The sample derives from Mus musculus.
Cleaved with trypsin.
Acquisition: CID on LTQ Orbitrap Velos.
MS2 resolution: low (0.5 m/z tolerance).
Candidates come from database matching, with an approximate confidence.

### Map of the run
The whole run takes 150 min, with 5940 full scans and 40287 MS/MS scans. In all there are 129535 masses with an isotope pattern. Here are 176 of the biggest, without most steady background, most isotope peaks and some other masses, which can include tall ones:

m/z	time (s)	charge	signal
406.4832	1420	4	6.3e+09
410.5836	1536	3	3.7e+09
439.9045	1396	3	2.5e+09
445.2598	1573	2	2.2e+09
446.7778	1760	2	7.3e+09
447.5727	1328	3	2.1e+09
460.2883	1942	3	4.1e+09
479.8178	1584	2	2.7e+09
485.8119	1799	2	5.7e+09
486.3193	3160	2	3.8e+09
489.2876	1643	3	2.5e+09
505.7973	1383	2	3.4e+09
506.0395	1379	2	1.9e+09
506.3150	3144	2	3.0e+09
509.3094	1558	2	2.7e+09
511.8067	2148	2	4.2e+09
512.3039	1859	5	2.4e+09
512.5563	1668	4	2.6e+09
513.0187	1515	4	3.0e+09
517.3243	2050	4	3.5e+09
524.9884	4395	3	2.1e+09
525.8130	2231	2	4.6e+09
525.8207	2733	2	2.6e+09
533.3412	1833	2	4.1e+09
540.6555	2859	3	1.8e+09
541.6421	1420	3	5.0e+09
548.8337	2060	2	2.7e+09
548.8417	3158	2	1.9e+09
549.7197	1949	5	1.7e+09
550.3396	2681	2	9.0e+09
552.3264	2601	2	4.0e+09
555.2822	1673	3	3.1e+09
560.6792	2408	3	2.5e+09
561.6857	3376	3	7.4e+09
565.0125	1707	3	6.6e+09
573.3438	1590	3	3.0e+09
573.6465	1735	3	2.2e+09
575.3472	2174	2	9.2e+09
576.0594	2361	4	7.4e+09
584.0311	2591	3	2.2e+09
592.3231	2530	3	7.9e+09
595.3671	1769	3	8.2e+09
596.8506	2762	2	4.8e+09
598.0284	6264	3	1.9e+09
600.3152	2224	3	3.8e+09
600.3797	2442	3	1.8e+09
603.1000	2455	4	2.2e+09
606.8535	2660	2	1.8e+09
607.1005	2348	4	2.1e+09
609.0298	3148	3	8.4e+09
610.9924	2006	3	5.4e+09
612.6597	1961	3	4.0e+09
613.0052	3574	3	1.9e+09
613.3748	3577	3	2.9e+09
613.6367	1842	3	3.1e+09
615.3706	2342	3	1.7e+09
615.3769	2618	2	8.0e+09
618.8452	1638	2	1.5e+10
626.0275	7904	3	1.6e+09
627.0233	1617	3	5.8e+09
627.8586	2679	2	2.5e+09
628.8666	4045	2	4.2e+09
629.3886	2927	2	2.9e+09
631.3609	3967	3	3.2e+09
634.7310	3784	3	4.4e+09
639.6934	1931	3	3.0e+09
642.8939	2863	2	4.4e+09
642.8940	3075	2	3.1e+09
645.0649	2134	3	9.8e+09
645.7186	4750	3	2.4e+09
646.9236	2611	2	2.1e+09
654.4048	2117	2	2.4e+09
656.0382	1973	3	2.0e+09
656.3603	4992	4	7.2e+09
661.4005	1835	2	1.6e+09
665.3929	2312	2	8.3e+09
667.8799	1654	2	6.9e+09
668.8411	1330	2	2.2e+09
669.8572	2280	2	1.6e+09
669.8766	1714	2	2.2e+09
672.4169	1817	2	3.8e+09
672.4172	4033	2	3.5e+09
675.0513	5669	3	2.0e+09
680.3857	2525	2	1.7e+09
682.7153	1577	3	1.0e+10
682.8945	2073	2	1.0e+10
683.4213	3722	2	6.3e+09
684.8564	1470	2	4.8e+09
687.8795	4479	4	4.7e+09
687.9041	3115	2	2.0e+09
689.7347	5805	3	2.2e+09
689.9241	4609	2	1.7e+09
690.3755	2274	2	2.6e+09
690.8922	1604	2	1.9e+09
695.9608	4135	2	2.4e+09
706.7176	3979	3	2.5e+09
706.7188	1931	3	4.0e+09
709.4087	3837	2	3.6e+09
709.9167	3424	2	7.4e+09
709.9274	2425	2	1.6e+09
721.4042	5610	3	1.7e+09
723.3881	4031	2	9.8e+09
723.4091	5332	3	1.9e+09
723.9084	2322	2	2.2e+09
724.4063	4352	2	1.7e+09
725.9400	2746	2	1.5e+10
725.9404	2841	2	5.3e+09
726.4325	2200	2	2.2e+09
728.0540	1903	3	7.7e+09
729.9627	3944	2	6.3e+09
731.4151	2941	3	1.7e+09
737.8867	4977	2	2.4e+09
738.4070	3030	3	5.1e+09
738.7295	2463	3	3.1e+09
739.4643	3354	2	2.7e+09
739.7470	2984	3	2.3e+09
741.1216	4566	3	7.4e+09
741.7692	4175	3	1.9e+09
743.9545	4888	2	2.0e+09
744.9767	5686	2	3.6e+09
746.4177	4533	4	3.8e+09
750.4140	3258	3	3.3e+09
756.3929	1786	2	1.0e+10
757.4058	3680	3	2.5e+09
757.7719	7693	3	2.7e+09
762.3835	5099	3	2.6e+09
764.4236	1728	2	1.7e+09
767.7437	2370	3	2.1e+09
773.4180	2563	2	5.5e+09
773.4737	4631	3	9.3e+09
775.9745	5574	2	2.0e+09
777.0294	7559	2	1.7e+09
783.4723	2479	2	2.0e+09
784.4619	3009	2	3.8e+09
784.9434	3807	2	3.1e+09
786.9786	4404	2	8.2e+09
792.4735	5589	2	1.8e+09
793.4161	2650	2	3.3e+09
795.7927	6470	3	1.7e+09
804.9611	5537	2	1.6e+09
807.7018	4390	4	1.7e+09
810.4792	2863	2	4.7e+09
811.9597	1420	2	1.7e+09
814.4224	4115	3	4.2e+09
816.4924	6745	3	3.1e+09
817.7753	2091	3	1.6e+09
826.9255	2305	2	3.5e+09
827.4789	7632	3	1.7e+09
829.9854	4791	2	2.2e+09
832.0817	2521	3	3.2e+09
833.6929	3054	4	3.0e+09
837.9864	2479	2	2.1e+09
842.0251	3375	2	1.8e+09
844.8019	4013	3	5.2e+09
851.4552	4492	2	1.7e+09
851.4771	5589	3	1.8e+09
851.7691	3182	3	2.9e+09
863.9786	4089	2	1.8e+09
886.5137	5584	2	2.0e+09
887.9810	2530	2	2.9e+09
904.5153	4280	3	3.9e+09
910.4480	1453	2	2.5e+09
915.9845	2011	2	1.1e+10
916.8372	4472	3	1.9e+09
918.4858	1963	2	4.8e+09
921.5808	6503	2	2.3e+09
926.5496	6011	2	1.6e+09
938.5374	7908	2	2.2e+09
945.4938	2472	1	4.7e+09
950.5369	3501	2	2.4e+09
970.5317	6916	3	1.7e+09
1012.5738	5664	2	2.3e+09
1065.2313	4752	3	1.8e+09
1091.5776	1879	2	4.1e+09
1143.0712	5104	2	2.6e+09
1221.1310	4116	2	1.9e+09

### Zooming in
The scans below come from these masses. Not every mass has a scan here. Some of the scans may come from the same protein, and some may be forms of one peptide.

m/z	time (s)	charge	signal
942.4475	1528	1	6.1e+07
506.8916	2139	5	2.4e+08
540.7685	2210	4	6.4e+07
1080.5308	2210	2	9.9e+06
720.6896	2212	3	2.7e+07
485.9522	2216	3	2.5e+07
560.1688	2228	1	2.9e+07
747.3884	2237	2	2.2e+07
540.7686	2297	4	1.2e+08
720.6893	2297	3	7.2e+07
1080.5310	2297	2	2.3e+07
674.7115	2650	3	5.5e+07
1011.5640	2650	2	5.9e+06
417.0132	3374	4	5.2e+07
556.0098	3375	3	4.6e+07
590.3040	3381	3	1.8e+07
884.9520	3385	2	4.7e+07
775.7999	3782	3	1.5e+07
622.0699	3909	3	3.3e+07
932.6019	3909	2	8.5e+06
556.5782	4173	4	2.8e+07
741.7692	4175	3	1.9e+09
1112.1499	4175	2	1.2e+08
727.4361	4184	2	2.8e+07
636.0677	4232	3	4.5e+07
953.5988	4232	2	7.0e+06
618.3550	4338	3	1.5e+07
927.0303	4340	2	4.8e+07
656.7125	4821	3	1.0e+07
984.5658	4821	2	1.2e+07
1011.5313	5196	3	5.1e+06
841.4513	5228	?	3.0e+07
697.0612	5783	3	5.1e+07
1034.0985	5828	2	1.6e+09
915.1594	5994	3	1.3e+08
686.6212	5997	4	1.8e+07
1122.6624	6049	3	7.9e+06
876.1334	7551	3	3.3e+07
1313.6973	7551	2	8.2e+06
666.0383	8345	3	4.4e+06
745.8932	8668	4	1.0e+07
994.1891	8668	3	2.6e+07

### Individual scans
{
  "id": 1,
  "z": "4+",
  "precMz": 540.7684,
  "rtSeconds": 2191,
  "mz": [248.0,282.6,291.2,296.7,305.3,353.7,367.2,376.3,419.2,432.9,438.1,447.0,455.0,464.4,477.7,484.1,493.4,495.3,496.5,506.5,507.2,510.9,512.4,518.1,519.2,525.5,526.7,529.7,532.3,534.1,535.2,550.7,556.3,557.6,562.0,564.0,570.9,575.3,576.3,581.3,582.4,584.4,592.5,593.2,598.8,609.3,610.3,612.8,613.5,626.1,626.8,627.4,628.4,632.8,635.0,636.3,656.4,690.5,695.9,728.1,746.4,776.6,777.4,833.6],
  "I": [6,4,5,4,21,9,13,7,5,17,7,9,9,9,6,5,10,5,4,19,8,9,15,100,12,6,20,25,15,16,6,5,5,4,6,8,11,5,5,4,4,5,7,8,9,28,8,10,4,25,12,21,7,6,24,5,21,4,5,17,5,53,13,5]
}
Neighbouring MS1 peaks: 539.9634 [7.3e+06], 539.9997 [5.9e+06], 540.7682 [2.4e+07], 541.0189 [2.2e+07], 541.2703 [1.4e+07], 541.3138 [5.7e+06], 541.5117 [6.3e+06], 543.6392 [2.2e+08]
Rank 1: (tmt)-HQNPWQEC(nem)NLHLMR
Posterior probability: 0.99
Alternative assignments: -
Source protein: Lipoyl amidotransferase LIPT1, mitochondrial (Lipt1, Q8VCM4)
Ion assignments: b3^2+ (305.3), b4^2+ (353.7), b1 (367.2), y3 (419.2), b5^2+ (447.0), b2 (495.3), y7^2+ (506.5), b6^2+ (510.9), y11^3+ (518.1), y8^2+ (570.9), y13^3+ (598.8), b3 (609.3), b3 isotope (610.3), y9^2+ (635.0), y10^2+ (728.1), b9^2+ (746.4), y11^2+ (776.6), y12^2+ (833.6)

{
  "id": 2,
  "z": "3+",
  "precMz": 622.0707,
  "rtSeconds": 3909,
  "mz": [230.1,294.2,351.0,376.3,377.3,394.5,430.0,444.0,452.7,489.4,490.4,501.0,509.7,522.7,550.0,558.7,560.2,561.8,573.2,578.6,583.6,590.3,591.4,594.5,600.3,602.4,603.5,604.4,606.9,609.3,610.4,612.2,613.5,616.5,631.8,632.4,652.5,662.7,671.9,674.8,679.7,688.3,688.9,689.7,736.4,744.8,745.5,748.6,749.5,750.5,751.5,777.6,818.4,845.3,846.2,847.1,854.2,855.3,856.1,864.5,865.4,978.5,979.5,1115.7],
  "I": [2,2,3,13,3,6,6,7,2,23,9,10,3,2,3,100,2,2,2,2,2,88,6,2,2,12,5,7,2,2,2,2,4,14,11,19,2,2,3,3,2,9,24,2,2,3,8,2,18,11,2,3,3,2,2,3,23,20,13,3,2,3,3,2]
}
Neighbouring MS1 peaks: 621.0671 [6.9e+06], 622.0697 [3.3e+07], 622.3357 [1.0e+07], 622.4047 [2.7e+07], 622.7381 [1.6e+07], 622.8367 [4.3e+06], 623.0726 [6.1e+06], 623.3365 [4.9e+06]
Rank 1: (tmt)-K(tmt)ISVNDFIIK(tmt)
Posterior probability: 0.99
Alternative assignments: -
Source protein: Dihydrolipoyllysine-residue acetyltransferase component of pyruvate dehydrogenase complex, mitochondrial (Dlat, Q8BMF4)
Ion assignments: b2^2+ (351.0), y1 (376.3), y1 isotope (377.3), b3^2+ (394.5), b4^2+ (444.0), y2 (489.4), y2 isotope (490.4), b5^2+ (501.0), b6^2+ (558.7), y3 (602.4), y3 isotope (603.5), precursor-H2O^3+ (616.5), b7^2+ (631.8), b8^2+ (688.9), y4 (749.5), y4 isotope (750.5), y5 (864.5), y6 (978.5), b6 (1115.7)

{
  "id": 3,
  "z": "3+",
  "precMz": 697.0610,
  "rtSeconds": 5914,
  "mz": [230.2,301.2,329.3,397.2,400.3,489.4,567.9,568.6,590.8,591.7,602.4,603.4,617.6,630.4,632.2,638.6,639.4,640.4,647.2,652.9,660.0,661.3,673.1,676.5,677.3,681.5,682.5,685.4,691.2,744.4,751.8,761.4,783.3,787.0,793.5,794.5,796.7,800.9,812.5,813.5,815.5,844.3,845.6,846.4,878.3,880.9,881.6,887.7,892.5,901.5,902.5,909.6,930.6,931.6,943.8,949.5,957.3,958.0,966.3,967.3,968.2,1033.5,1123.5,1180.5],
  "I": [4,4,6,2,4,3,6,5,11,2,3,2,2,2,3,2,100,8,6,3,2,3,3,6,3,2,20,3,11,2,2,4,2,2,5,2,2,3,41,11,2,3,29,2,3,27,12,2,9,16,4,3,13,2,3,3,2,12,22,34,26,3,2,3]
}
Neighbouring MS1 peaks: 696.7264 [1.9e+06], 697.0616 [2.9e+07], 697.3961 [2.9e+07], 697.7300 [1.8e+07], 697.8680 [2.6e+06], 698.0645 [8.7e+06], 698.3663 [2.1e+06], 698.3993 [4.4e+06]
Rank 1: (tmt)-VAPAPAGVFTDIPISNIR with a sodium ion in place of a proton (+21.982 Da); the site is not settled
Posterior probability: 0.90
Alternative assignments: -
Source protein: Dihydrolipoyllysine-residue acetyltransferase component of pyruvate dehydrogenase complex, mitochondrial (Dlat, Q8BMF4)
Ion assignments: a1 (301.2), b1 (329.3), b2 (400.3), y4 (489.4), b4 (568.6), y10-H2O^2+ or y10-NH3^2+ (590.8), y5 (602.4), b11^2+ (639.4), y6-H2O (681.5), y6-NH3 (682.5), precursor-H2O^3+ (691.2), b13^2+ (744.4), y14^2+ (761.4), b7 (793.5), y7 (812.5), y7 isotope (813.5), y16^2+ (845.6), y17^2+ (880.9), b8 (892.5), b16^2+ (901.5), y8 (949.5), b17^2+ (958.0)

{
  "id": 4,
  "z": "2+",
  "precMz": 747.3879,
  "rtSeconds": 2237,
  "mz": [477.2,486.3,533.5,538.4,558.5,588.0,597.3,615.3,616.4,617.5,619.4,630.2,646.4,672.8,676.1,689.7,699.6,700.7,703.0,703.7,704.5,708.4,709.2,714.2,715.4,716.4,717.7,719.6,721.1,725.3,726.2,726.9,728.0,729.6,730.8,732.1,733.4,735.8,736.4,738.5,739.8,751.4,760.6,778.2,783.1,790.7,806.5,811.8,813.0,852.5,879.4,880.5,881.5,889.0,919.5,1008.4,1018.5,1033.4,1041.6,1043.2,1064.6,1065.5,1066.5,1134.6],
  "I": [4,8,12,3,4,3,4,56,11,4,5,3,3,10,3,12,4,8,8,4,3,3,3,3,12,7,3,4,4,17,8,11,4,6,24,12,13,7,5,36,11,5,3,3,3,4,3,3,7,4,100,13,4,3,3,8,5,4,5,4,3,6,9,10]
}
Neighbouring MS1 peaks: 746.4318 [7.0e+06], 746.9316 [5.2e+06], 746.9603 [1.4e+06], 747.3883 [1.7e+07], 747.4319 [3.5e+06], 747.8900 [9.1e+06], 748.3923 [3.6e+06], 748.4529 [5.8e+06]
Rank 1: (tmt)-QQPPAQPGTC(nem)I
Posterior probability: 0.90
Alternative assignments: -
Source protein: Attractin (Atrn, Q9WU60)
Ion assignments: b2 (486.3), y5-H2O (597.3), y5 (615.3), y5 isotope (616.4), y6-H2O (725.3), y6-H2O isotope (726.2), b5-H2O (733.4), precursor-H2O^2+ (738.5), b5 (751.4), b6 (879.4), b6 isotope (880.5), y9 (1008.4), b9 (1134.6)

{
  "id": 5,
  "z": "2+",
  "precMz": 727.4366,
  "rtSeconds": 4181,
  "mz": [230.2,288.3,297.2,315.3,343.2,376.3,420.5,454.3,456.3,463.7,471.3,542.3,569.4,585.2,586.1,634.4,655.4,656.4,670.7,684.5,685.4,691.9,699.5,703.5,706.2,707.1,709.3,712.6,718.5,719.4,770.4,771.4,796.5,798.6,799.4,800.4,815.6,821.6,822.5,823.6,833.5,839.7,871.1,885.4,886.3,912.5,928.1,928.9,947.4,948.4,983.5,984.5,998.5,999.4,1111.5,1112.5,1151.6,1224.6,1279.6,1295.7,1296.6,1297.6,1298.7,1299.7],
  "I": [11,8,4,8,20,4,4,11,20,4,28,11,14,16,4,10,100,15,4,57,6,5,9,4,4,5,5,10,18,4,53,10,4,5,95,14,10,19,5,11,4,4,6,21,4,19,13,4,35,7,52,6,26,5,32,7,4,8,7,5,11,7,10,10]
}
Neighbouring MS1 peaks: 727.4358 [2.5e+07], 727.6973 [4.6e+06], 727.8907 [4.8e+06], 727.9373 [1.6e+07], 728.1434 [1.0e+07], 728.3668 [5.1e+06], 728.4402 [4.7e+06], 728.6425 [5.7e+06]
Rank 1: (tmt)-LLLDDLAPAQR
Posterior probability: 0.99
Alternative assignments: -
Source protein: rRNA methyltransferase 1, mitochondrial (Mrm1, Q99J25)
Ion assignments: a1 (315.3), b1 (343.2), y4-NH3 (454.3), b2 (456.3), y4 (471.3), y5 (542.3), b3 (569.4), y6 (655.4), y6 isotope (656.4), b4 (684.5), b4 isotope (685.4), precursor-H2O^2+ (718.5), y7 (770.4), y7 isotope (771.4), b5 (799.4), b5 isotope (800.4), y8 (885.4), y8 isotope (886.3), b6 (912.5), b7 (983.5), b7 isotope (984.5), y9 (998.5), y9 isotope (999.4), y10 (1111.5), y10 isotope (1112.5), b9 (1151.6), b10 (1279.6)

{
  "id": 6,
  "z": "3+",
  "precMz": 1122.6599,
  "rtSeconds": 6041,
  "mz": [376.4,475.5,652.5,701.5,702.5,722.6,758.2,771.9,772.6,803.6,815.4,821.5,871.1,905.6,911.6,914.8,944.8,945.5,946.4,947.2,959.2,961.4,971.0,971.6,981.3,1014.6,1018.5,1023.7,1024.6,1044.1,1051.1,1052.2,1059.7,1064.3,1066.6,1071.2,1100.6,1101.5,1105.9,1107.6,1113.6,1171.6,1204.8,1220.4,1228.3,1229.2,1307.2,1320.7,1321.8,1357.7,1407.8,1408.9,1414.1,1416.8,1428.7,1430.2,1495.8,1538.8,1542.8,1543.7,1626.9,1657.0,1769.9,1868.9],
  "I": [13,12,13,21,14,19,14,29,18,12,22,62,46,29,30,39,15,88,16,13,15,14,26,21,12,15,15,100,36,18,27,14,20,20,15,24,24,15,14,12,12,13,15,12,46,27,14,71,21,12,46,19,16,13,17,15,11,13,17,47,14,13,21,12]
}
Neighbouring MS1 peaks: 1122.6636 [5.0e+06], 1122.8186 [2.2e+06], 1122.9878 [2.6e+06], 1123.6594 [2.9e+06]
Rank 1: (tmt)-EK(tmt)ISALQSAGVVVSMSPAQLGTTIYK(tmt)
Posterior probability: 0.90
Alternative assignments: -
Source protein: Succinate--CoA ligase [ADP/GDP-forming] subunit alpha, mitochondrial (Suclg1, Q9WUM5)
Ion assignments: y1 (376.4), y3 (652.5), b10^2+ (722.6), b11^2+ (771.9), b12^2+ (821.5), b13^2+ (871.1), b14-H2O^2+ (905.6), y6 (911.6), b14^2+ (914.8), b16-H2O^2+ (1014.6), b16^2+ (1023.7), b6 (1100.6), b6 isotope (1101.5), b18^2+ (1107.6), b19^2+ (1171.6), b20^2+ (1228.3), b22^2+ (1307.2), y10 (1320.7), y10 isotope (1321.8), b23^2+ (1357.7), y11 (1407.8), y11 isotope (1408.9), b24^2+ (1414.1), y12 (1538.8), b11 (1542.8)

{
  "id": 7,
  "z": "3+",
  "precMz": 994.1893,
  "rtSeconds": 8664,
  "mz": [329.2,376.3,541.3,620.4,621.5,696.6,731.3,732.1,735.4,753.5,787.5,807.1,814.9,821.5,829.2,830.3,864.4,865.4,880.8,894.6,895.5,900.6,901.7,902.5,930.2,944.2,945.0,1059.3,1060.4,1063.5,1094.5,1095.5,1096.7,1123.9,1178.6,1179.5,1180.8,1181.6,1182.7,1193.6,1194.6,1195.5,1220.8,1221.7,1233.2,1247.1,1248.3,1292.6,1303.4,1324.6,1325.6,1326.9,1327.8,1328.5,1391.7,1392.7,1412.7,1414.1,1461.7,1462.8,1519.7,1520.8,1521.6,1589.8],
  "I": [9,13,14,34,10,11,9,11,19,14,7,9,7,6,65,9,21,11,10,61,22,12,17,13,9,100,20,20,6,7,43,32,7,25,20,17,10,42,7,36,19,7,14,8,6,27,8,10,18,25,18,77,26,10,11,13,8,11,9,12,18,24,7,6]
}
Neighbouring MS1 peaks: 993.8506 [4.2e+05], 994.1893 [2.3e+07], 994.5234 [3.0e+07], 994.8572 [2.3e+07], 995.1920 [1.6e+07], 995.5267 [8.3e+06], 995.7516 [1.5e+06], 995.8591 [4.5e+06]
Rank 1: (tmt)-VPDVLFYDNVQHMVVMEDMLK(tmt)
Posterior probability: 0.99
Alternative assignments: -
Source protein: von Willebrand factor A domain-containing protein 8 (Vwa8, Q8CC88)
Ion assignments: b1 (329.2), y1 (376.3), b3 (541.3), y3 (620.4), y3 isotope (621.5), b10^2+ (696.6), y10^2+ (731.3), y4 (735.4), b5 (753.5), b12^2+ (829.2), y5 (864.4), y5 isotope (865.4), b13^2+ (894.6), b6 (900.6), y13^2+ (901.7), b14^2+ (944.2), b16^2+ (1059.3), b7 (1063.5), y7 (1094.5), y7 isotope (1095.5), b17^2+ (1123.9), b8 (1178.6), b8 isotope (1179.5), y8 (1193.6), y8 isotope (1194.6), y18^2+ (1220.8), b19^2+ (1247.1), b9 (1292.6), b20^2+ (1303.4), y9 (1324.6), y9 isotope (1325.6), y20^2+ (1326.9), b10 (1391.7), y10 (1461.7), b11 (1519.7), y11 (1589.8)

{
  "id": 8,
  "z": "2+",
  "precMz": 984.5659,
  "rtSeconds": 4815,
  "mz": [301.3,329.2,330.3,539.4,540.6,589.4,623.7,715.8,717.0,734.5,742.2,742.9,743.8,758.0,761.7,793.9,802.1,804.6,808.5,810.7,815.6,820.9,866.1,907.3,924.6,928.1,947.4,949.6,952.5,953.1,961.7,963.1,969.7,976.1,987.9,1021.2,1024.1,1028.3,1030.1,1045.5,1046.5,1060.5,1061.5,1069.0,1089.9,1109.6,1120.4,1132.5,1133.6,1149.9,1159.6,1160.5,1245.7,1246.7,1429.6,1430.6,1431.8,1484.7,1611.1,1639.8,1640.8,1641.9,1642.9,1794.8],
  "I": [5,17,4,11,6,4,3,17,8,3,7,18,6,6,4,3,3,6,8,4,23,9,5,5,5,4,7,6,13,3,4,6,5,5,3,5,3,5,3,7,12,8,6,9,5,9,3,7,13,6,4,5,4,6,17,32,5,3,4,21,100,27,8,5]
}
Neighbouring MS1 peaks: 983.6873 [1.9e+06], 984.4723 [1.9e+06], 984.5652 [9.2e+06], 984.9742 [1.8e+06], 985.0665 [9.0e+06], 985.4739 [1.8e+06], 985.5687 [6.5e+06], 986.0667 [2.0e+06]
Rank 1: (tmt)-VPLPSLSPTMQAGTIAR
Posterior probability: 0.90
Alternative assignments: -
Source protein: Dihydrolipoyllysine-residue acetyltransferase component of pyruvate dehydrogenase complex, mitochondrial (Dlat, Q8BMF4)
Ion assignments: a1 (301.3), b1 (329.2), b3 (539.4), y14^2+ (715.8), a6 (808.5), y16^2+ (820.9), y10 (1045.5), y11 (1132.5), y12 (1245.7), y14 (1429.6), y16 (1639.8)

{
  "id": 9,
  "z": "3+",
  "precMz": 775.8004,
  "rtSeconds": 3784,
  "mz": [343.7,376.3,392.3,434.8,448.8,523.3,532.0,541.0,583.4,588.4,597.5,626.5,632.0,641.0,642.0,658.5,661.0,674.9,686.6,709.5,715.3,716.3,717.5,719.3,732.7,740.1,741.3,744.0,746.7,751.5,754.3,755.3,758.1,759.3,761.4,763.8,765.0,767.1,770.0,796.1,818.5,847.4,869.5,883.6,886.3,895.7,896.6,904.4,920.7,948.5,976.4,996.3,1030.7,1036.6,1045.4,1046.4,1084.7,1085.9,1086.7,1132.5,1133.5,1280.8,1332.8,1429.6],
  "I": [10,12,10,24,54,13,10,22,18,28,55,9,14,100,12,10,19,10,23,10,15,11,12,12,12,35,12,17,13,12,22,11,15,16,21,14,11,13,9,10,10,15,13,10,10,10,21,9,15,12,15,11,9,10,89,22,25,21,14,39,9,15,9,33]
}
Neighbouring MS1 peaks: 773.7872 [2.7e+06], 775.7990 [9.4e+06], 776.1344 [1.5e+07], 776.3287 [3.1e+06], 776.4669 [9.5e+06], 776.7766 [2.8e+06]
Against scan 8, the neutral mass is about 357.26 Da heavier. Recurring here: scan 8's y10, y11 and y14. Moved by the same mass: that scan's b1 to 686.6 (b2 here), b3 to 896.6 (b4 here).
Rank 1: (tmt)-K(tmt)VPLPSLSPTMQAGTIAR
Posterior probability: 0.99
Alternative assignments: -
Source protein: Dihydrolipoyllysine-residue acetyltransferase component of pyruvate dehydrogenase complex, mitochondrial (Dlat, Q8BMF4)
Ion assignments: b2^2+ (343.7), b3^2+ (392.3), b4^2+ (448.8), y10^2+ (523.3), b6^2+ (541.0), y6 (588.4), b7^2+ (597.5), b8^2+ (641.0), a2 or y13-NH3^2+ (658.5), b2 (686.6), y14^2+ (715.3), b10^2+ (740.1), precursor-H2O^3+ (770.0), y8 (847.4), b12^2+ (869.5), b4 (896.6), y9 (948.5), y10 (1045.4), y10 isotope (1046.4), y11 (1132.5), y11 isotope (1133.5), b8 (1280.8), y14 (1429.6)

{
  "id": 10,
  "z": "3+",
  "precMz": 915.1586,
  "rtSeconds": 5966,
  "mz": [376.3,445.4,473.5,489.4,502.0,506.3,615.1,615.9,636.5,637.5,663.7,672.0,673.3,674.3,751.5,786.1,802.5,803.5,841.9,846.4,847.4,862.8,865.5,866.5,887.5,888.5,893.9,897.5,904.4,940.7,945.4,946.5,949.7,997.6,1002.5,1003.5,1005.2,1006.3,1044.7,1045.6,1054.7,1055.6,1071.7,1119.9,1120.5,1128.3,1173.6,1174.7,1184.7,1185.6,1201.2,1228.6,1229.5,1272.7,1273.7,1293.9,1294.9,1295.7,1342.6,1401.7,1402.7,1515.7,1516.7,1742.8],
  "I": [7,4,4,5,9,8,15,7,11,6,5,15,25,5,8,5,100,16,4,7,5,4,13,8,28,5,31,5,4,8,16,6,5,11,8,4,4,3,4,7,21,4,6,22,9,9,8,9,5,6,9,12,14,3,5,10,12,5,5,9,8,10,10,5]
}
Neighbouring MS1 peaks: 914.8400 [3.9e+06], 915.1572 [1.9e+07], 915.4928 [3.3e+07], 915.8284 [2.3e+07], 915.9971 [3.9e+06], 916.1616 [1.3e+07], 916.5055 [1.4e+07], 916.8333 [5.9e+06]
Rank 1: (tmt)-LYPWGVVEVENPEHNDFLK(tmt)
Posterior probability: 0.99
Alternative assignments: -
Source protein: Septin-2 (Septin2, P42208)
Ion assignments: y2 (489.4), y6^2+ (502.0), b2 (506.3), y8^2+ (615.1), y3 (636.5), y3 isotope (637.5), y9^2+ (672.0), y4 (751.5), y11^2+ (786.1), b5 (846.4), y5 (865.5), y5 isotope (866.5), b6 (945.4), b6 isotope (946.5), y6 (1002.5), y6 isotope (1003.5), b16-H2O^2+ (1045.6), b16^2+ (1054.7), b17^2+ (1128.3), b8 (1173.6), b18^2+ (1184.7), y18^2+ (1201.2), y8 (1228.6), b9 (1272.7), y9 (1342.6), b10 (1401.7), b10 isotope (1402.7), b11 (1515.7), b11 isotope (1516.7)

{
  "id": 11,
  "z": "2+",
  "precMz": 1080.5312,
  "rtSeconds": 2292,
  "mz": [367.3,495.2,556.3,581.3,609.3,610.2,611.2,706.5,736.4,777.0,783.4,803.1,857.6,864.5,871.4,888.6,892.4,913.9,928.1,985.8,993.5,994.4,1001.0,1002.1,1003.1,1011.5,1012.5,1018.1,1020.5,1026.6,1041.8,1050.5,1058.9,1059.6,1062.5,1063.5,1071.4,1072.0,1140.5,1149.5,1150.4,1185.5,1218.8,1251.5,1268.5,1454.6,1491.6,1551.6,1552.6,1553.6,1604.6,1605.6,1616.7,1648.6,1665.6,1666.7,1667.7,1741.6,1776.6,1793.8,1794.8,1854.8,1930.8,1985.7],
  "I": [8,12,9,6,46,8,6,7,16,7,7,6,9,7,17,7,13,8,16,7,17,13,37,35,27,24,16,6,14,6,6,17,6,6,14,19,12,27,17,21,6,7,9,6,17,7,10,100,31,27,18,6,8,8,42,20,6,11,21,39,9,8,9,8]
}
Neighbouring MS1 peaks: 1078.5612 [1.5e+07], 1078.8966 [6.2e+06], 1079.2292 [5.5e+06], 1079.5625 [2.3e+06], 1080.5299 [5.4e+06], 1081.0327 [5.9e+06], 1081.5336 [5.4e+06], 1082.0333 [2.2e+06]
The same neutral mass as scan 1, in a different charge state, but 2 min later. Recurring here: that scan's b1, b2 and b3.
Rank 1: (tmt)-HQNPWQEC(nem)NLHLMR
Posterior probability: 0.99
Alternative assignments: -
Source protein: Lipoyl amidotransferase LIPT1, mitochondrial (Lipt1, Q8VCM4)
Ion assignments: b1 (367.3), b2 (495.2), y4 (556.3), a3 (581.3), b3 (609.3), b3 isotope (610.2), b4 (706.5), y6 (783.4), a5 (864.5), b11^2+ (871.4), b5 (892.4), b12^2+ (928.1), b13^2+ (993.5), y7 (1011.5), y7 isotope (1012.5), b6 (1020.5), precursor-H2O^2+ (1071.4), y8 (1140.5), b7 (1149.5), b7 isotope (1150.4), y9-NH3 (1251.5), y9 (1268.5), y10 (1454.6), b9 (1491.6), y11 (1551.6), y11 isotope (1552.6), b10 (1604.6), b10 isotope (1605.6), y12-NH3 (1648.6), y12 (1665.6), y12 isotope (1666.7), b11 (1741.6), y13 (1793.8), y13 isotope (1794.8), b12 (1854.8)

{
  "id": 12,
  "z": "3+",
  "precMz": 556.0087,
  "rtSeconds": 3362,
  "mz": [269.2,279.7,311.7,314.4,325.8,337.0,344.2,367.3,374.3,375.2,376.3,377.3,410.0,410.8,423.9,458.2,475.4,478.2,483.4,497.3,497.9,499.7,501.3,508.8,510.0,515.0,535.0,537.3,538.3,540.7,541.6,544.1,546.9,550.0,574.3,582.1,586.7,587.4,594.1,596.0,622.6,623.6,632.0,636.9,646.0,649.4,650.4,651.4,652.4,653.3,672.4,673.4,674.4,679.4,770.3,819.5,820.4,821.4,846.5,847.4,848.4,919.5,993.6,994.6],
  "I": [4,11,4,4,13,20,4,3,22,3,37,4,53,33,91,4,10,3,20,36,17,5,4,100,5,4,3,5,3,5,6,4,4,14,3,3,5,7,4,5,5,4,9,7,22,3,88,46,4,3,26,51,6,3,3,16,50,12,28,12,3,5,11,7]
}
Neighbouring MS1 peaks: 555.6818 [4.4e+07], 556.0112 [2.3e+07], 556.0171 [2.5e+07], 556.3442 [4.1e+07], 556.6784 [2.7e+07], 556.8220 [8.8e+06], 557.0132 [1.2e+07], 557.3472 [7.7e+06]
Rank 1: (tmt)-HLGLPVFN(-nh3)TVK(tmt)
Posterior probability: 0.70
Alternative assignments: other (confidence 0.30)
Source protein: Succinate--CoA ligase [ADP/GDP-forming] subunit alpha, mitochondrial (Suclg1, Q9WUM5), if the peptide is right
Ion assignments: b3^2+ (269.2), b4^2+ (325.8), b1 (367.3), b5^2+ (374.3), y1 (376.3), y1 isotope (377.3), b6^2+ (423.9), y2 (475.4), b7^2+ (497.3), y7^2+ (508.8), b3 (537.3), precursor-H2O^3+ (550.0), b10^2+ (646.0), b4 or y10^2+ (650.4), y4 (673.4), y4 isotope (674.4), y5 (820.4), y5 isotope (821.4), b6 (846.5), b6 isotope (847.4), y6 (919.5), b7 (993.6), b7 isotope (994.6)

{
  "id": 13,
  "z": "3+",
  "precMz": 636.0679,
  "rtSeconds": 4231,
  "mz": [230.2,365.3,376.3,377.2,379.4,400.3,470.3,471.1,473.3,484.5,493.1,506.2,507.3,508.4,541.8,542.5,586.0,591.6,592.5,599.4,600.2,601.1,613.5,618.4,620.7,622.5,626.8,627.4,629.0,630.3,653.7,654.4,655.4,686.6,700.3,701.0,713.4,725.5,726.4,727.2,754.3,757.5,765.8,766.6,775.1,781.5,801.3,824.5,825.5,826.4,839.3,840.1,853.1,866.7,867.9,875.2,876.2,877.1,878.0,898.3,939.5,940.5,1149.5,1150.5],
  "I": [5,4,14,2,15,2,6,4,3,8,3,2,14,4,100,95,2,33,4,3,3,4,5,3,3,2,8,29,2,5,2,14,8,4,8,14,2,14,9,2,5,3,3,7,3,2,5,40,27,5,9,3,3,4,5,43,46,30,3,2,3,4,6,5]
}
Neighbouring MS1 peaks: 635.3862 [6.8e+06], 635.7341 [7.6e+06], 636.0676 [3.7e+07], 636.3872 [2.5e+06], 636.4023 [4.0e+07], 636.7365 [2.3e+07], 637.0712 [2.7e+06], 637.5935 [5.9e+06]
Rank 1: (tmt)-GLK(tmt)PLDVAFMK(tmt)
Posterior probability: 0.99
Alternative assignments: -
Source protein: Septin-2 (Septin2, P42208)
Ion assignments: y1 (376.3), y1 isotope (377.2), b3^2+ (379.4), b2 (400.3), y6^2+ (470.3), b5^2+ (484.5), y2 (507.3), y2 isotope (508.4), b6^2+ (541.8), b7^2+ (591.6), b8^2+ (627.4), y3 (654.4), b9^2+ (700.3), y4 (725.5), b3 (757.5), y5 (824.5), y5 isotope (825.5), y6 (939.5), y8 (1149.5), y8 isotope (1150.5)

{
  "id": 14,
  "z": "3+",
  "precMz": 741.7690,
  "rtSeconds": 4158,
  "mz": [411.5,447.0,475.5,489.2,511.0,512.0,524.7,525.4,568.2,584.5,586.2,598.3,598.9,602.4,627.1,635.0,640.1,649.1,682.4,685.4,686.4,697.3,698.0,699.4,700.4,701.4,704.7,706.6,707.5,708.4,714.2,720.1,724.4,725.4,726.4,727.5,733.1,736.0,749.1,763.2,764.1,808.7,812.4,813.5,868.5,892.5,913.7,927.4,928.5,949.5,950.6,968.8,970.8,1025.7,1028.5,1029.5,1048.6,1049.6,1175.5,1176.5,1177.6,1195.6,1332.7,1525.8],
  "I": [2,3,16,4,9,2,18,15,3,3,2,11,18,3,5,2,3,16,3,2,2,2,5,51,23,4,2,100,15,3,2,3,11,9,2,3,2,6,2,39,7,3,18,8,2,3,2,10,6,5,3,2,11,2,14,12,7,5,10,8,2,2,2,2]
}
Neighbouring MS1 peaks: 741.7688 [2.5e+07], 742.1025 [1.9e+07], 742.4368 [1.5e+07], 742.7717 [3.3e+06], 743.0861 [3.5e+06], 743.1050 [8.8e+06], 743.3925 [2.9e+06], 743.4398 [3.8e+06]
Compared with scan 3, the neutral mass is about 134.12 Da heavier. Shared peaks include that scan's y4, y5 and y7. Moved by the same mass, divided by the ion's charge: scan 3's b11^2+ to 706.6 (b12^2+ here).
Rank 1: (tmt)-RVAPAPAGVFTDIPISNIR
Posterior probability: 0.99
Alternative assignments: -
Source protein: Dihydrolipoyllysine-residue acetyltransferase component of pyruvate dehydrogenase complex, mitochondrial (Dlat, Q8BMF4)
Ion assignments: b8^2+ (475.5), y4 (489.2), b9^2+ (524.7), b10^2+ (598.3), y5 (602.4), b11^2+ (649.1), b12-H2O^2+ (697.3), y6 (699.4), y6 isotope (700.4), b12^2+ (706.6), b5 (724.4), b13^2+ (763.2), y7 (812.4), y7 isotope (813.5), b7 (892.5), y8 (927.4), y8 isotope (928.5), b8 (949.5), b8 isotope (950.6), y9 (1028.5), y9 isotope (1029.5), b9 (1048.6), b9 isotope (1049.6), y10 (1175.5), y10 isotope (1176.5), b10 (1195.6)

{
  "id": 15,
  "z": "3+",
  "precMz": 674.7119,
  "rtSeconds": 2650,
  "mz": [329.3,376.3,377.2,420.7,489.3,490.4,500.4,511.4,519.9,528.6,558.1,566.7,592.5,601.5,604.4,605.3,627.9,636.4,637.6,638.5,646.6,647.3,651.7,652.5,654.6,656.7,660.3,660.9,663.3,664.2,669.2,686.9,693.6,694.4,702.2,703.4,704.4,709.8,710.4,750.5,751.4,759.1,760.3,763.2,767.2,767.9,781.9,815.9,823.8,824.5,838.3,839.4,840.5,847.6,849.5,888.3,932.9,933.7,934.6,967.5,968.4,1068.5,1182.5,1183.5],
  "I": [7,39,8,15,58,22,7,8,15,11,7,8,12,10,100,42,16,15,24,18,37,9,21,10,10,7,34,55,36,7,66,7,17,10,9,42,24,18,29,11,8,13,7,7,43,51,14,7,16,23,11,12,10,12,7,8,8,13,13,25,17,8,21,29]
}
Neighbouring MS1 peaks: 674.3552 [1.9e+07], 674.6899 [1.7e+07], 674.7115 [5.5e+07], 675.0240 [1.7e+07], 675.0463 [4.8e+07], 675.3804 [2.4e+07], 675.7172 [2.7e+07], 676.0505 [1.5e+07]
Rank 1: (tmt)-VLC(nem)PAETNHVDIK(tmt)
Posterior probability: 0.99
Alternative assignments: -
Source protein: von Willebrand factor A domain-containing protein 8 (Vwa8, Q8CC88)
Ion assignments: b1 (329.3), y1 (376.3), y1 isotope (377.2), y5^2+ (420.7), y2 (489.3), y2 isotope (490.4), y7^2+ (528.6), y3 (604.4), y3 isotope (605.3), b9^2+ (660.3), y4 (703.4), y4 isotope (704.4), b10^2+ (709.8), b11^2+ (767.2), b12^2+ (823.8), b5 or y12-H2O^2+ (838.3), y12^2+ (847.6), b6 (967.5), b6 isotope (968.4), b7 (1068.5), b8 (1182.5)

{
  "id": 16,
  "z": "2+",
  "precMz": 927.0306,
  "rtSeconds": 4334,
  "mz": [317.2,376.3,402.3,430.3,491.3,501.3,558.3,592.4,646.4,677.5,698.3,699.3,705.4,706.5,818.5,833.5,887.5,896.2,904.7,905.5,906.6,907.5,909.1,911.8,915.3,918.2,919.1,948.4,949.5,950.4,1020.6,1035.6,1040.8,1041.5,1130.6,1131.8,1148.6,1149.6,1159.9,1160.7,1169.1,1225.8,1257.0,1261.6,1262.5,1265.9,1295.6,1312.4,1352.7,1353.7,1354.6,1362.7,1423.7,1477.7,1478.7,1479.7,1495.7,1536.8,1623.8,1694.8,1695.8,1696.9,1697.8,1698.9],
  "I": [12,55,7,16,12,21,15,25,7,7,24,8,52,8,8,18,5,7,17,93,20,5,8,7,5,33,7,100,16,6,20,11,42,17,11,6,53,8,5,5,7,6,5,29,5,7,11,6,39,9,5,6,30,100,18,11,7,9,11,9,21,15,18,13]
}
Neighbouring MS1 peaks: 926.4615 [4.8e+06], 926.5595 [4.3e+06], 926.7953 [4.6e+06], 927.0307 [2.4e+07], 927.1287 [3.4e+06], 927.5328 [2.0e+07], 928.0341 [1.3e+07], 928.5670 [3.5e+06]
Rank 1: (tmt)-SLAGFQDSILTDK(tmt)
Posterior probability: 0.99
Alternative assignments: -
Source protein: Conserved oligomeric Golgi complex subunit 7 (Cog7, Q3UM29)
Ion assignments: b1 (317.2), y1 (376.3), a2 (402.3), b2 (430.3), y2 (491.3), b3 (501.3), b4 (558.3), y3 (592.4), a5 (677.5), y4 or b5 (705.4), y5 (818.5), b6 (833.5), y6-H2O (887.5), y6 (905.5), y6 isotope (906.6), precursor-H2O^2+ (918.2), b7 (948.4), b7 isotope (949.5), y7 (1020.6), b8 (1035.6), y8-H2O or b9-H2O (1130.6), y8 (1148.6), y8 isotope (1149.6), b10 (1261.6), b10 isotope (1262.5), y9 (1295.6), y10 (1352.7), y10 isotope (1353.7), b11 (1362.7), y11 (1423.7), b12 (1477.7), b12 isotope (1478.7), y12 (1536.8)

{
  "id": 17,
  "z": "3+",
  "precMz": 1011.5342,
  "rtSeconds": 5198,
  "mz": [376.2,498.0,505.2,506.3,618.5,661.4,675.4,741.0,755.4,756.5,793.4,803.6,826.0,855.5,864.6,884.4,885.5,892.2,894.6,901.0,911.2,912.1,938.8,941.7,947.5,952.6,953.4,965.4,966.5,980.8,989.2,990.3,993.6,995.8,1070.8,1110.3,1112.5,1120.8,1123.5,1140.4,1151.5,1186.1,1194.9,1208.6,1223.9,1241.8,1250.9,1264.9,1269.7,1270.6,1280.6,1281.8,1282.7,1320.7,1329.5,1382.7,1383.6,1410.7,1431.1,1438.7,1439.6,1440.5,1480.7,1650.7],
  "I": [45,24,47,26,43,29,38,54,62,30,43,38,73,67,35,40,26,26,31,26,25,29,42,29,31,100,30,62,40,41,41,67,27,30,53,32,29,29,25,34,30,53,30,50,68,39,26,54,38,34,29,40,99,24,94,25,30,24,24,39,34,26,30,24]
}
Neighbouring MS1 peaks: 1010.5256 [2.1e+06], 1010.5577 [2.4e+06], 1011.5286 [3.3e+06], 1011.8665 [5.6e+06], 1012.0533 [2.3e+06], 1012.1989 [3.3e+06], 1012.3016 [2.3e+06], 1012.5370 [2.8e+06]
Rank 1: (tmt)-GTYLEATWEEQLLEQQEHLEK(tmt)
Posterior probability: 0.99
Alternative assignments: -
Source protein: Dixin (Dixdc1, Q80Y83)
Ion assignments: y1 (376.2), y2 (505.2), y3 (618.5), y4 (755.4), y4 isotope (756.5), b5 (793.4), b12^2+ (826.0), b6 (864.6), y5 (884.4), y5 isotope (885.5), y13^2+ (941.7), b7 (965.4), b7 isotope (966.5), y16^2+ (1120.8), y7-NH3 or a8 (1123.5), y7 (1140.4), b8 (1151.5), b18^2+ (1208.6), y18^2+ (1241.8), b19^2+ (1264.9), y8 (1269.7), y8 isotope (1270.6), b9 (1280.6), b20^2+ (1329.5), y9 (1382.7), b12 (1650.7)

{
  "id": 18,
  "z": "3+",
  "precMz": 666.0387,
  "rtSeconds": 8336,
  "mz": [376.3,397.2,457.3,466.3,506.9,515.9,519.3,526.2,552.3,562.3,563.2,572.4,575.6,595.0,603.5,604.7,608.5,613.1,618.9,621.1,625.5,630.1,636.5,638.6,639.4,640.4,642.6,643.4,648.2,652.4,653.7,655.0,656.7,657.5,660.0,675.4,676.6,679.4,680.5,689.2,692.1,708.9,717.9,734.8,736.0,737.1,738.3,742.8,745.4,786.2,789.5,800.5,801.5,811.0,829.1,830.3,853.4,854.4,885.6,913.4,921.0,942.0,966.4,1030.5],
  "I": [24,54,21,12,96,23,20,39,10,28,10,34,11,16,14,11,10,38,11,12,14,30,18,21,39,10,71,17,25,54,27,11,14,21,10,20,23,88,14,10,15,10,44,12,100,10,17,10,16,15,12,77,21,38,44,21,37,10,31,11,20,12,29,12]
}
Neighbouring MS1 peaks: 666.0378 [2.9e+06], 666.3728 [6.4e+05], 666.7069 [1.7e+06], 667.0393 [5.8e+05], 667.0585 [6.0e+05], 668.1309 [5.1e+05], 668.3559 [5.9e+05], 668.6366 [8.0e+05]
Rank 1: (tmt)-QTGNSLTVLDVLEGLAH
Posterior probability: 0.99
Alternative assignments: -
Source protein: von Willebrand factor A domain-containing protein 8 (Vwa8, Q8CC88)
Ion assignments: y4 (397.2), b8-H2O^2+ (506.9), b8^2+ (515.9), y5 (526.2), b9^2+ (572.4), b4 or b10^2+ (630.1), y6 (639.4), b11^2+ (679.4), b12^2+ (736.0), y7 (738.3), b13^2+ (800.5), b14^2+ (829.1), y8 (853.4), y8 isotope (854.4), b15^2+ (885.6), b7-H2O (913.4), b16^2+ (921.0), y9 (966.4), b8 (1030.5)

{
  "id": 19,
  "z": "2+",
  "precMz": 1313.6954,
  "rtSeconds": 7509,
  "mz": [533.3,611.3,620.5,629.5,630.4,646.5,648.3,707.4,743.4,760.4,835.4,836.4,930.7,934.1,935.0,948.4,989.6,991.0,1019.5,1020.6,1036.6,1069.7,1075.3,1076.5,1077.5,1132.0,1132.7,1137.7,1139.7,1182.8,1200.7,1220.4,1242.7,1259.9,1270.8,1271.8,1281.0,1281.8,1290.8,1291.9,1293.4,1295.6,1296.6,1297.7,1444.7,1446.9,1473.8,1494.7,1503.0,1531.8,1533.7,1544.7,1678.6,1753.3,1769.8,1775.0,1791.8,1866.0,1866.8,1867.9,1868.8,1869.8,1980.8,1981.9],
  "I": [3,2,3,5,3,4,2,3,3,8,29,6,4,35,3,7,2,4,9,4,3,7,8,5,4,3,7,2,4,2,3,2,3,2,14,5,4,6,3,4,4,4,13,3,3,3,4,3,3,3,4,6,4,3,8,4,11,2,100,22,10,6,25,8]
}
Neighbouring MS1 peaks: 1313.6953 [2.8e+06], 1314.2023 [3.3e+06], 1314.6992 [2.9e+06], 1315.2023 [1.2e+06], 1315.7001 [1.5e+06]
Rank 1: NFSAIINPPQAC(nem)ILAIGASEDK(tmt)
Posterior probability: 0.99
Alternative assignments: -
Source protein: Dihydrolipoyllysine-residue acetyltransferase component of pyruvate dehydrogenase complex, mitochondrial (Dlat, Q8BMF4)
Ion assignments: b5 (533.3), y4 (707.4), b7-NH3 (743.4), y6 (835.4), y6 isotope (836.4), y15^2+ (934.1), y7 (948.4), y16^2+ (991.0), y8 (1019.5), y8 isotope (1020.6), y19^2+ (1139.7), y11 (1473.8), b13 (1494.7), y12 (1544.7), y14 (1769.8), b16 (1791.8), y15 (1866.8), y15 isotope (1867.9), y16 (1980.8), y16 isotope (1981.9)

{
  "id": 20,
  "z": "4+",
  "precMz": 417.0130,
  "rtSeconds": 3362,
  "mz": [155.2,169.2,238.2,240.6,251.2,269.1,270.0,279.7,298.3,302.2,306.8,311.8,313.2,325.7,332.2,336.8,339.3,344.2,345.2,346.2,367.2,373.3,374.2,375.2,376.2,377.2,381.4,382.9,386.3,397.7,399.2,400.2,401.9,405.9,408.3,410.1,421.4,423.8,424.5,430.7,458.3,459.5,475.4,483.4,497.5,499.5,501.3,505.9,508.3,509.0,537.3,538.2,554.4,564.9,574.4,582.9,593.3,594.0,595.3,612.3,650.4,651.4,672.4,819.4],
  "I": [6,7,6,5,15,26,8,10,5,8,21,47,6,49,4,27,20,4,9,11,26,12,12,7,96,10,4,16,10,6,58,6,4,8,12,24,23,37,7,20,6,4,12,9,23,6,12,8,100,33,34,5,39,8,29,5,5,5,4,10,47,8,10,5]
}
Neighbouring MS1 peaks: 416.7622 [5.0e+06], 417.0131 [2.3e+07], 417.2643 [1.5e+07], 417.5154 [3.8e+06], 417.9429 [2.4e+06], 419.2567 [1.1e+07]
Rank 1: (tmt)-HLGLPVFNT(-h2o)VK(tmt)
Posterior probability: 0.90
Alternative assignments: -
Source protein: Succinate--CoA ligase [ADP/GDP-forming] subunit alpha, mitochondrial (Suclg1, Q9WUM5)
Ion assignments: y2^2+ (238.2), b2^2+ (240.6), b3^2+ (269.1), y3^2+ (279.7), b4^2+ (325.7), y4^2+ (336.8), a1 (339.3), b1 (367.2), b5^2+ (374.2), y1 (376.2), y1 isotope (377.2), b6^2+ (423.8), y2-NH3 (458.3), y2 (475.4), b7^2+ (497.5), y7^2+ (508.3), b3 (537.3), b3 isotope (538.2), b8^2+ (554.4), y8^2+ (564.9), y9^2+ (593.3), b4 (650.4), b4 isotope (651.4), y4 (672.4), y5 (819.4)

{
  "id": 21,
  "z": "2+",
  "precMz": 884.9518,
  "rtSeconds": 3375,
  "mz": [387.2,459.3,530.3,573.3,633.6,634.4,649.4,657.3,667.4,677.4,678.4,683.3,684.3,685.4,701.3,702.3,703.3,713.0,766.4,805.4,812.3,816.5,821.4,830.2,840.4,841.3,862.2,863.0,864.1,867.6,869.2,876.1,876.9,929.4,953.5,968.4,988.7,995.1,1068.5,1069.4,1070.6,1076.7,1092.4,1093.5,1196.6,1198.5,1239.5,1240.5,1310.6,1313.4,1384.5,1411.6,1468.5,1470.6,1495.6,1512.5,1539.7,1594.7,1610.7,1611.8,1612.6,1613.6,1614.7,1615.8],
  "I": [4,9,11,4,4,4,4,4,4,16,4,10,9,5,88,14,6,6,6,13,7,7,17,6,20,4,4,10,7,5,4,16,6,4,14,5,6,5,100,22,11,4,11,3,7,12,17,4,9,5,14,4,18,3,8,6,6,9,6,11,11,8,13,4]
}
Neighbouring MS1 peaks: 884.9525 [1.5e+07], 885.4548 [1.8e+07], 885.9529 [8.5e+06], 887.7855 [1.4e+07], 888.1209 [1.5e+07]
Rank 1: (tmt)-AGTAFYIDQC(nem)AVR
Posterior probability: 0.99
Alternative assignments: -
Source protein: von Willebrand factor A domain-containing protein 8 (Vwa8, Q8CC88)
Ion assignments: b3 (459.3), b4 (530.3), y4 (573.3), a5 (649.4), b5 (677.4), b5 isotope (678.4), y5-H2O (683.3), y5 (701.3), y5 isotope (702.3), a6 (812.3), y6 (816.5), b6 (840.4), b6 isotope (841.3), precursor-H2O^2+ (876.1), y7 (929.4), b7 (953.5), b8 (1068.5), b8 isotope (1069.4), y8 (1092.4), y8 isotope (1093.5), b9 (1196.6), y9 (1239.5), y9 isotope (1240.5), y10 (1310.6), y11 (1411.6), y12 (1468.5), b11 (1495.6), b12 (1594.7)

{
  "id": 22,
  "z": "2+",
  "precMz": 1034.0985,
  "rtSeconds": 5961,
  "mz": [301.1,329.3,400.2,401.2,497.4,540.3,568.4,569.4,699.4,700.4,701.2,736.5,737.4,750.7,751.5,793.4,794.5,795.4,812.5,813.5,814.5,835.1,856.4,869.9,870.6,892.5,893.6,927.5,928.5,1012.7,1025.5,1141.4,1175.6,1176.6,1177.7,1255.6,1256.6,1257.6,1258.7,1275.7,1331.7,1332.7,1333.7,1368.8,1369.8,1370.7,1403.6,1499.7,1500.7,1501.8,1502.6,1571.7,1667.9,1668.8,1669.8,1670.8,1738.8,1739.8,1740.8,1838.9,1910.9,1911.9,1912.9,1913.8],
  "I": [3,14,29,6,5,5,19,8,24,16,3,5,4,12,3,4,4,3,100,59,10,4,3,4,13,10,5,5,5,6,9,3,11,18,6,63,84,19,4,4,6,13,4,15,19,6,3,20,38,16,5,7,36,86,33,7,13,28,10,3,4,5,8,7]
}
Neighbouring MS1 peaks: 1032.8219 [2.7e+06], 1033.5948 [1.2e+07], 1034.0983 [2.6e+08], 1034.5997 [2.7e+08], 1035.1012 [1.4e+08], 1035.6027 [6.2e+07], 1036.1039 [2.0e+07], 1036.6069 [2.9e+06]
Compared with scan 3, this peptide measures about 21.98 Da lighter. The peaks in common include that scan's b1, b2, b4, b7, b8 and y7. Shifted by that mass, divided by the ion's charge: that scan's y8 to 927.5, y14^2+ to 750.7, y17^2+ to 869.9.
Rank 1: (tmt)-VAPAPAGVFTDIPISNIR
Posterior probability: 0.99
Alternative assignments: -
Source protein: Dihydrolipoyllysine-residue acetyltransferase component of pyruvate dehydrogenase complex, mitochondrial (Dlat, Q8BMF4)
Ion assignments: a1 (301.1), b1 (329.3), b2 (400.2), b2 isotope (401.2), b3 (497.4), a4 (540.3), b4 (568.4), b4 isotope (569.4), y6 (699.4), b6 (736.5), y14^2+ (750.7), b7 (793.4), y7-H2O (794.5), y7 (812.5), y7 isotope (813.5), y17^2+ (869.9), b8 (892.5), b8 isotope (893.6), y8 (927.5), y10 (1175.6), b11 (1255.6), y12 (1331.7), b12 (1368.8), y14 (1499.7), y16 (1667.9), y17 (1738.8)

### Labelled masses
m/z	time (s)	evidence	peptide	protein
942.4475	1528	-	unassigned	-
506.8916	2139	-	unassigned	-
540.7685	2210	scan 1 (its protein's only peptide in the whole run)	(tmt)-HQNPWQEC(nem)NLHLMR	Lipt1 (rests on one peptide)
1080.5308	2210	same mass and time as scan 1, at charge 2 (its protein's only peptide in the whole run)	(tmt)-HQNPWQEC(nem)NLHLMR	Lipt1 (rests on one peptide)
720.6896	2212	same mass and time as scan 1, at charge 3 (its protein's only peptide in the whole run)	(tmt)-HQNPWQEC(nem)NLHLMR	Lipt1 (rests on one peptide)
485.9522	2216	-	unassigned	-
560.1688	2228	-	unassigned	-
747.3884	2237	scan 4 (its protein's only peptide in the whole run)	(tmt)-QQPPAQPGTC(nem)I	Atrn (rests on one peptide)
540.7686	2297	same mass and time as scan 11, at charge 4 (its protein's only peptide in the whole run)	(tmt)-HQNPWQEC(nem)NLHLMR	Lipt1 (rests on one peptide)
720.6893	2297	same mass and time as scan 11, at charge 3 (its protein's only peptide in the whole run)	(tmt)-HQNPWQEC(nem)NLHLMR	Lipt1 (rests on one peptide)
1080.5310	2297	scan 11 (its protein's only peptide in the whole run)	(tmt)-HQNPWQEC(nem)NLHLMR	Lipt1 (rests on one peptide)
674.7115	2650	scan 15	(tmt)-VLC(nem)PAETNHVDIK(tmt)	Vwa8
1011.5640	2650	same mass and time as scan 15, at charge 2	(tmt)-VLC(nem)PAETNHVDIK(tmt)	Vwa8
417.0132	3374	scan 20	(tmt)-HLGLPVFNT(-h2o)VK(tmt)	Suclg1
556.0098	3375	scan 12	(tmt)-HLGLPVFN(-nh3)TVK(tmt) (uncertain)	Suclg1, if the peptide is right
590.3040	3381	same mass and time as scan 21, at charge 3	(tmt)-AGTAFYIDQC(nem)AVR	Vwa8
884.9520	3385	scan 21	(tmt)-AGTAFYIDQC(nem)AVR	Vwa8
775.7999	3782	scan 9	(tmt)-K(tmt)VPLPSLSPTMQAGTIAR	Dlat
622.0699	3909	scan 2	(tmt)-K(tmt)ISVNDFIIK(tmt)	Dlat
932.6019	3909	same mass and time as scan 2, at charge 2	(tmt)-K(tmt)ISVNDFIIK(tmt)	Dlat
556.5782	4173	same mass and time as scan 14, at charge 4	(tmt)-RVAPAPAGVFTDIPISNIR	Dlat
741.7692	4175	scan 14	(tmt)-RVAPAPAGVFTDIPISNIR	Dlat
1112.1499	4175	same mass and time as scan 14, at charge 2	(tmt)-RVAPAPAGVFTDIPISNIR	Dlat
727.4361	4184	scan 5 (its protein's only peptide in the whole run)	(tmt)-LLLDDLAPAQR	Mrm1 (rests on one peptide)
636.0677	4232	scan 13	(tmt)-GLK(tmt)PLDVAFMK(tmt)	Septin2
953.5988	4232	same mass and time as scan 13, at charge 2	(tmt)-GLK(tmt)PLDVAFMK(tmt)	Septin2
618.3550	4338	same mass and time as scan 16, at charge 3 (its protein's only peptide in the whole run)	(tmt)-SLAGFQDSILTDK(tmt)	Cog7 (rests on one peptide)
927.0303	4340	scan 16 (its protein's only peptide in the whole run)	(tmt)-SLAGFQDSILTDK(tmt)	Cog7 (rests on one peptide)
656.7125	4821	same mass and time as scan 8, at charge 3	(tmt)-VPLPSLSPTMQAGTIAR	Dlat
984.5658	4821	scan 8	(tmt)-VPLPSLSPTMQAGTIAR	Dlat
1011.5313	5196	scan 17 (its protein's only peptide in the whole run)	(tmt)-GTYLEATWEEQLLEQQEHLEK(tmt)	Dixdc1 (rests on one peptide)
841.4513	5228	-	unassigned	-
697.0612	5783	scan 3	(tmt)-VAPAPAGVFTDIPISNIR, carrying a sodium ion in place of a proton (+21.982 Da) at an undetermined site	Dlat
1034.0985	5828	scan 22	(tmt)-VAPAPAGVFTDIPISNIR	Dlat
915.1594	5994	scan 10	(tmt)-LYPWGVVEVENPEHNDFLK(tmt)	Septin2
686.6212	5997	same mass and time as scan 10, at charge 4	(tmt)-LYPWGVVEVENPEHNDFLK(tmt)	Septin2
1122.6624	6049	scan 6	(tmt)-EK(tmt)ISALQSAGVVVSMSPAQLGTTIYK(tmt)	Suclg1
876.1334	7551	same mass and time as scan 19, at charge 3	NFSAIINPPQAC(nem)ILAIGASEDK(tmt)	Dlat
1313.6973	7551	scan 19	NFSAIINPPQAC(nem)ILAIGASEDK(tmt)	Dlat
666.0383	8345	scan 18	(tmt)-QTGNSLTVLDVLEGLAH	Vwa8
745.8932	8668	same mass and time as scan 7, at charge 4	(tmt)-VPDVLFYDNVQHMVVMEDMLK(tmt)	Vwa8
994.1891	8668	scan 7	(tmt)-VPDVLFYDNVQHMVVMEDMLK(tmt)	Vwa8

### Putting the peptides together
- Scans 2, 3, 8, 9, 14, 19 and 22: 6 peptides of Dihydrolipoyllysine-residue acetyltransferase component of pyruvate dehydrogenase complex, mitochondrial (Dlat, Q8BMF4). These scans cover residues 92-109, 406-424, 468-477 and 570-591 of its 642 residues.
- Scans 6 and 20: 2 peptides of Succinate--CoA ligase [ADP/GDP-forming] subunit alpha, mitochondrial (Suclg1, Q9WUM5). These scans cover residues 95-105 and 313-338 of its 346 residues. Scan 12 may belong here too.
- Scans 7, 15, 18 and 21: 4 peptides of von Willebrand factor A domain-containing protein 8 (Vwa8, Q8CC88). These scans cover residues 152-164, 748-768, 1062-1074 and 1244-1260 of its 1905 residues.
- Scans 10 and 13: 2 peptides of Septin-2 (Septin2, P42208). These scans cover residues 159-169 and 257-275 of its 361 residues.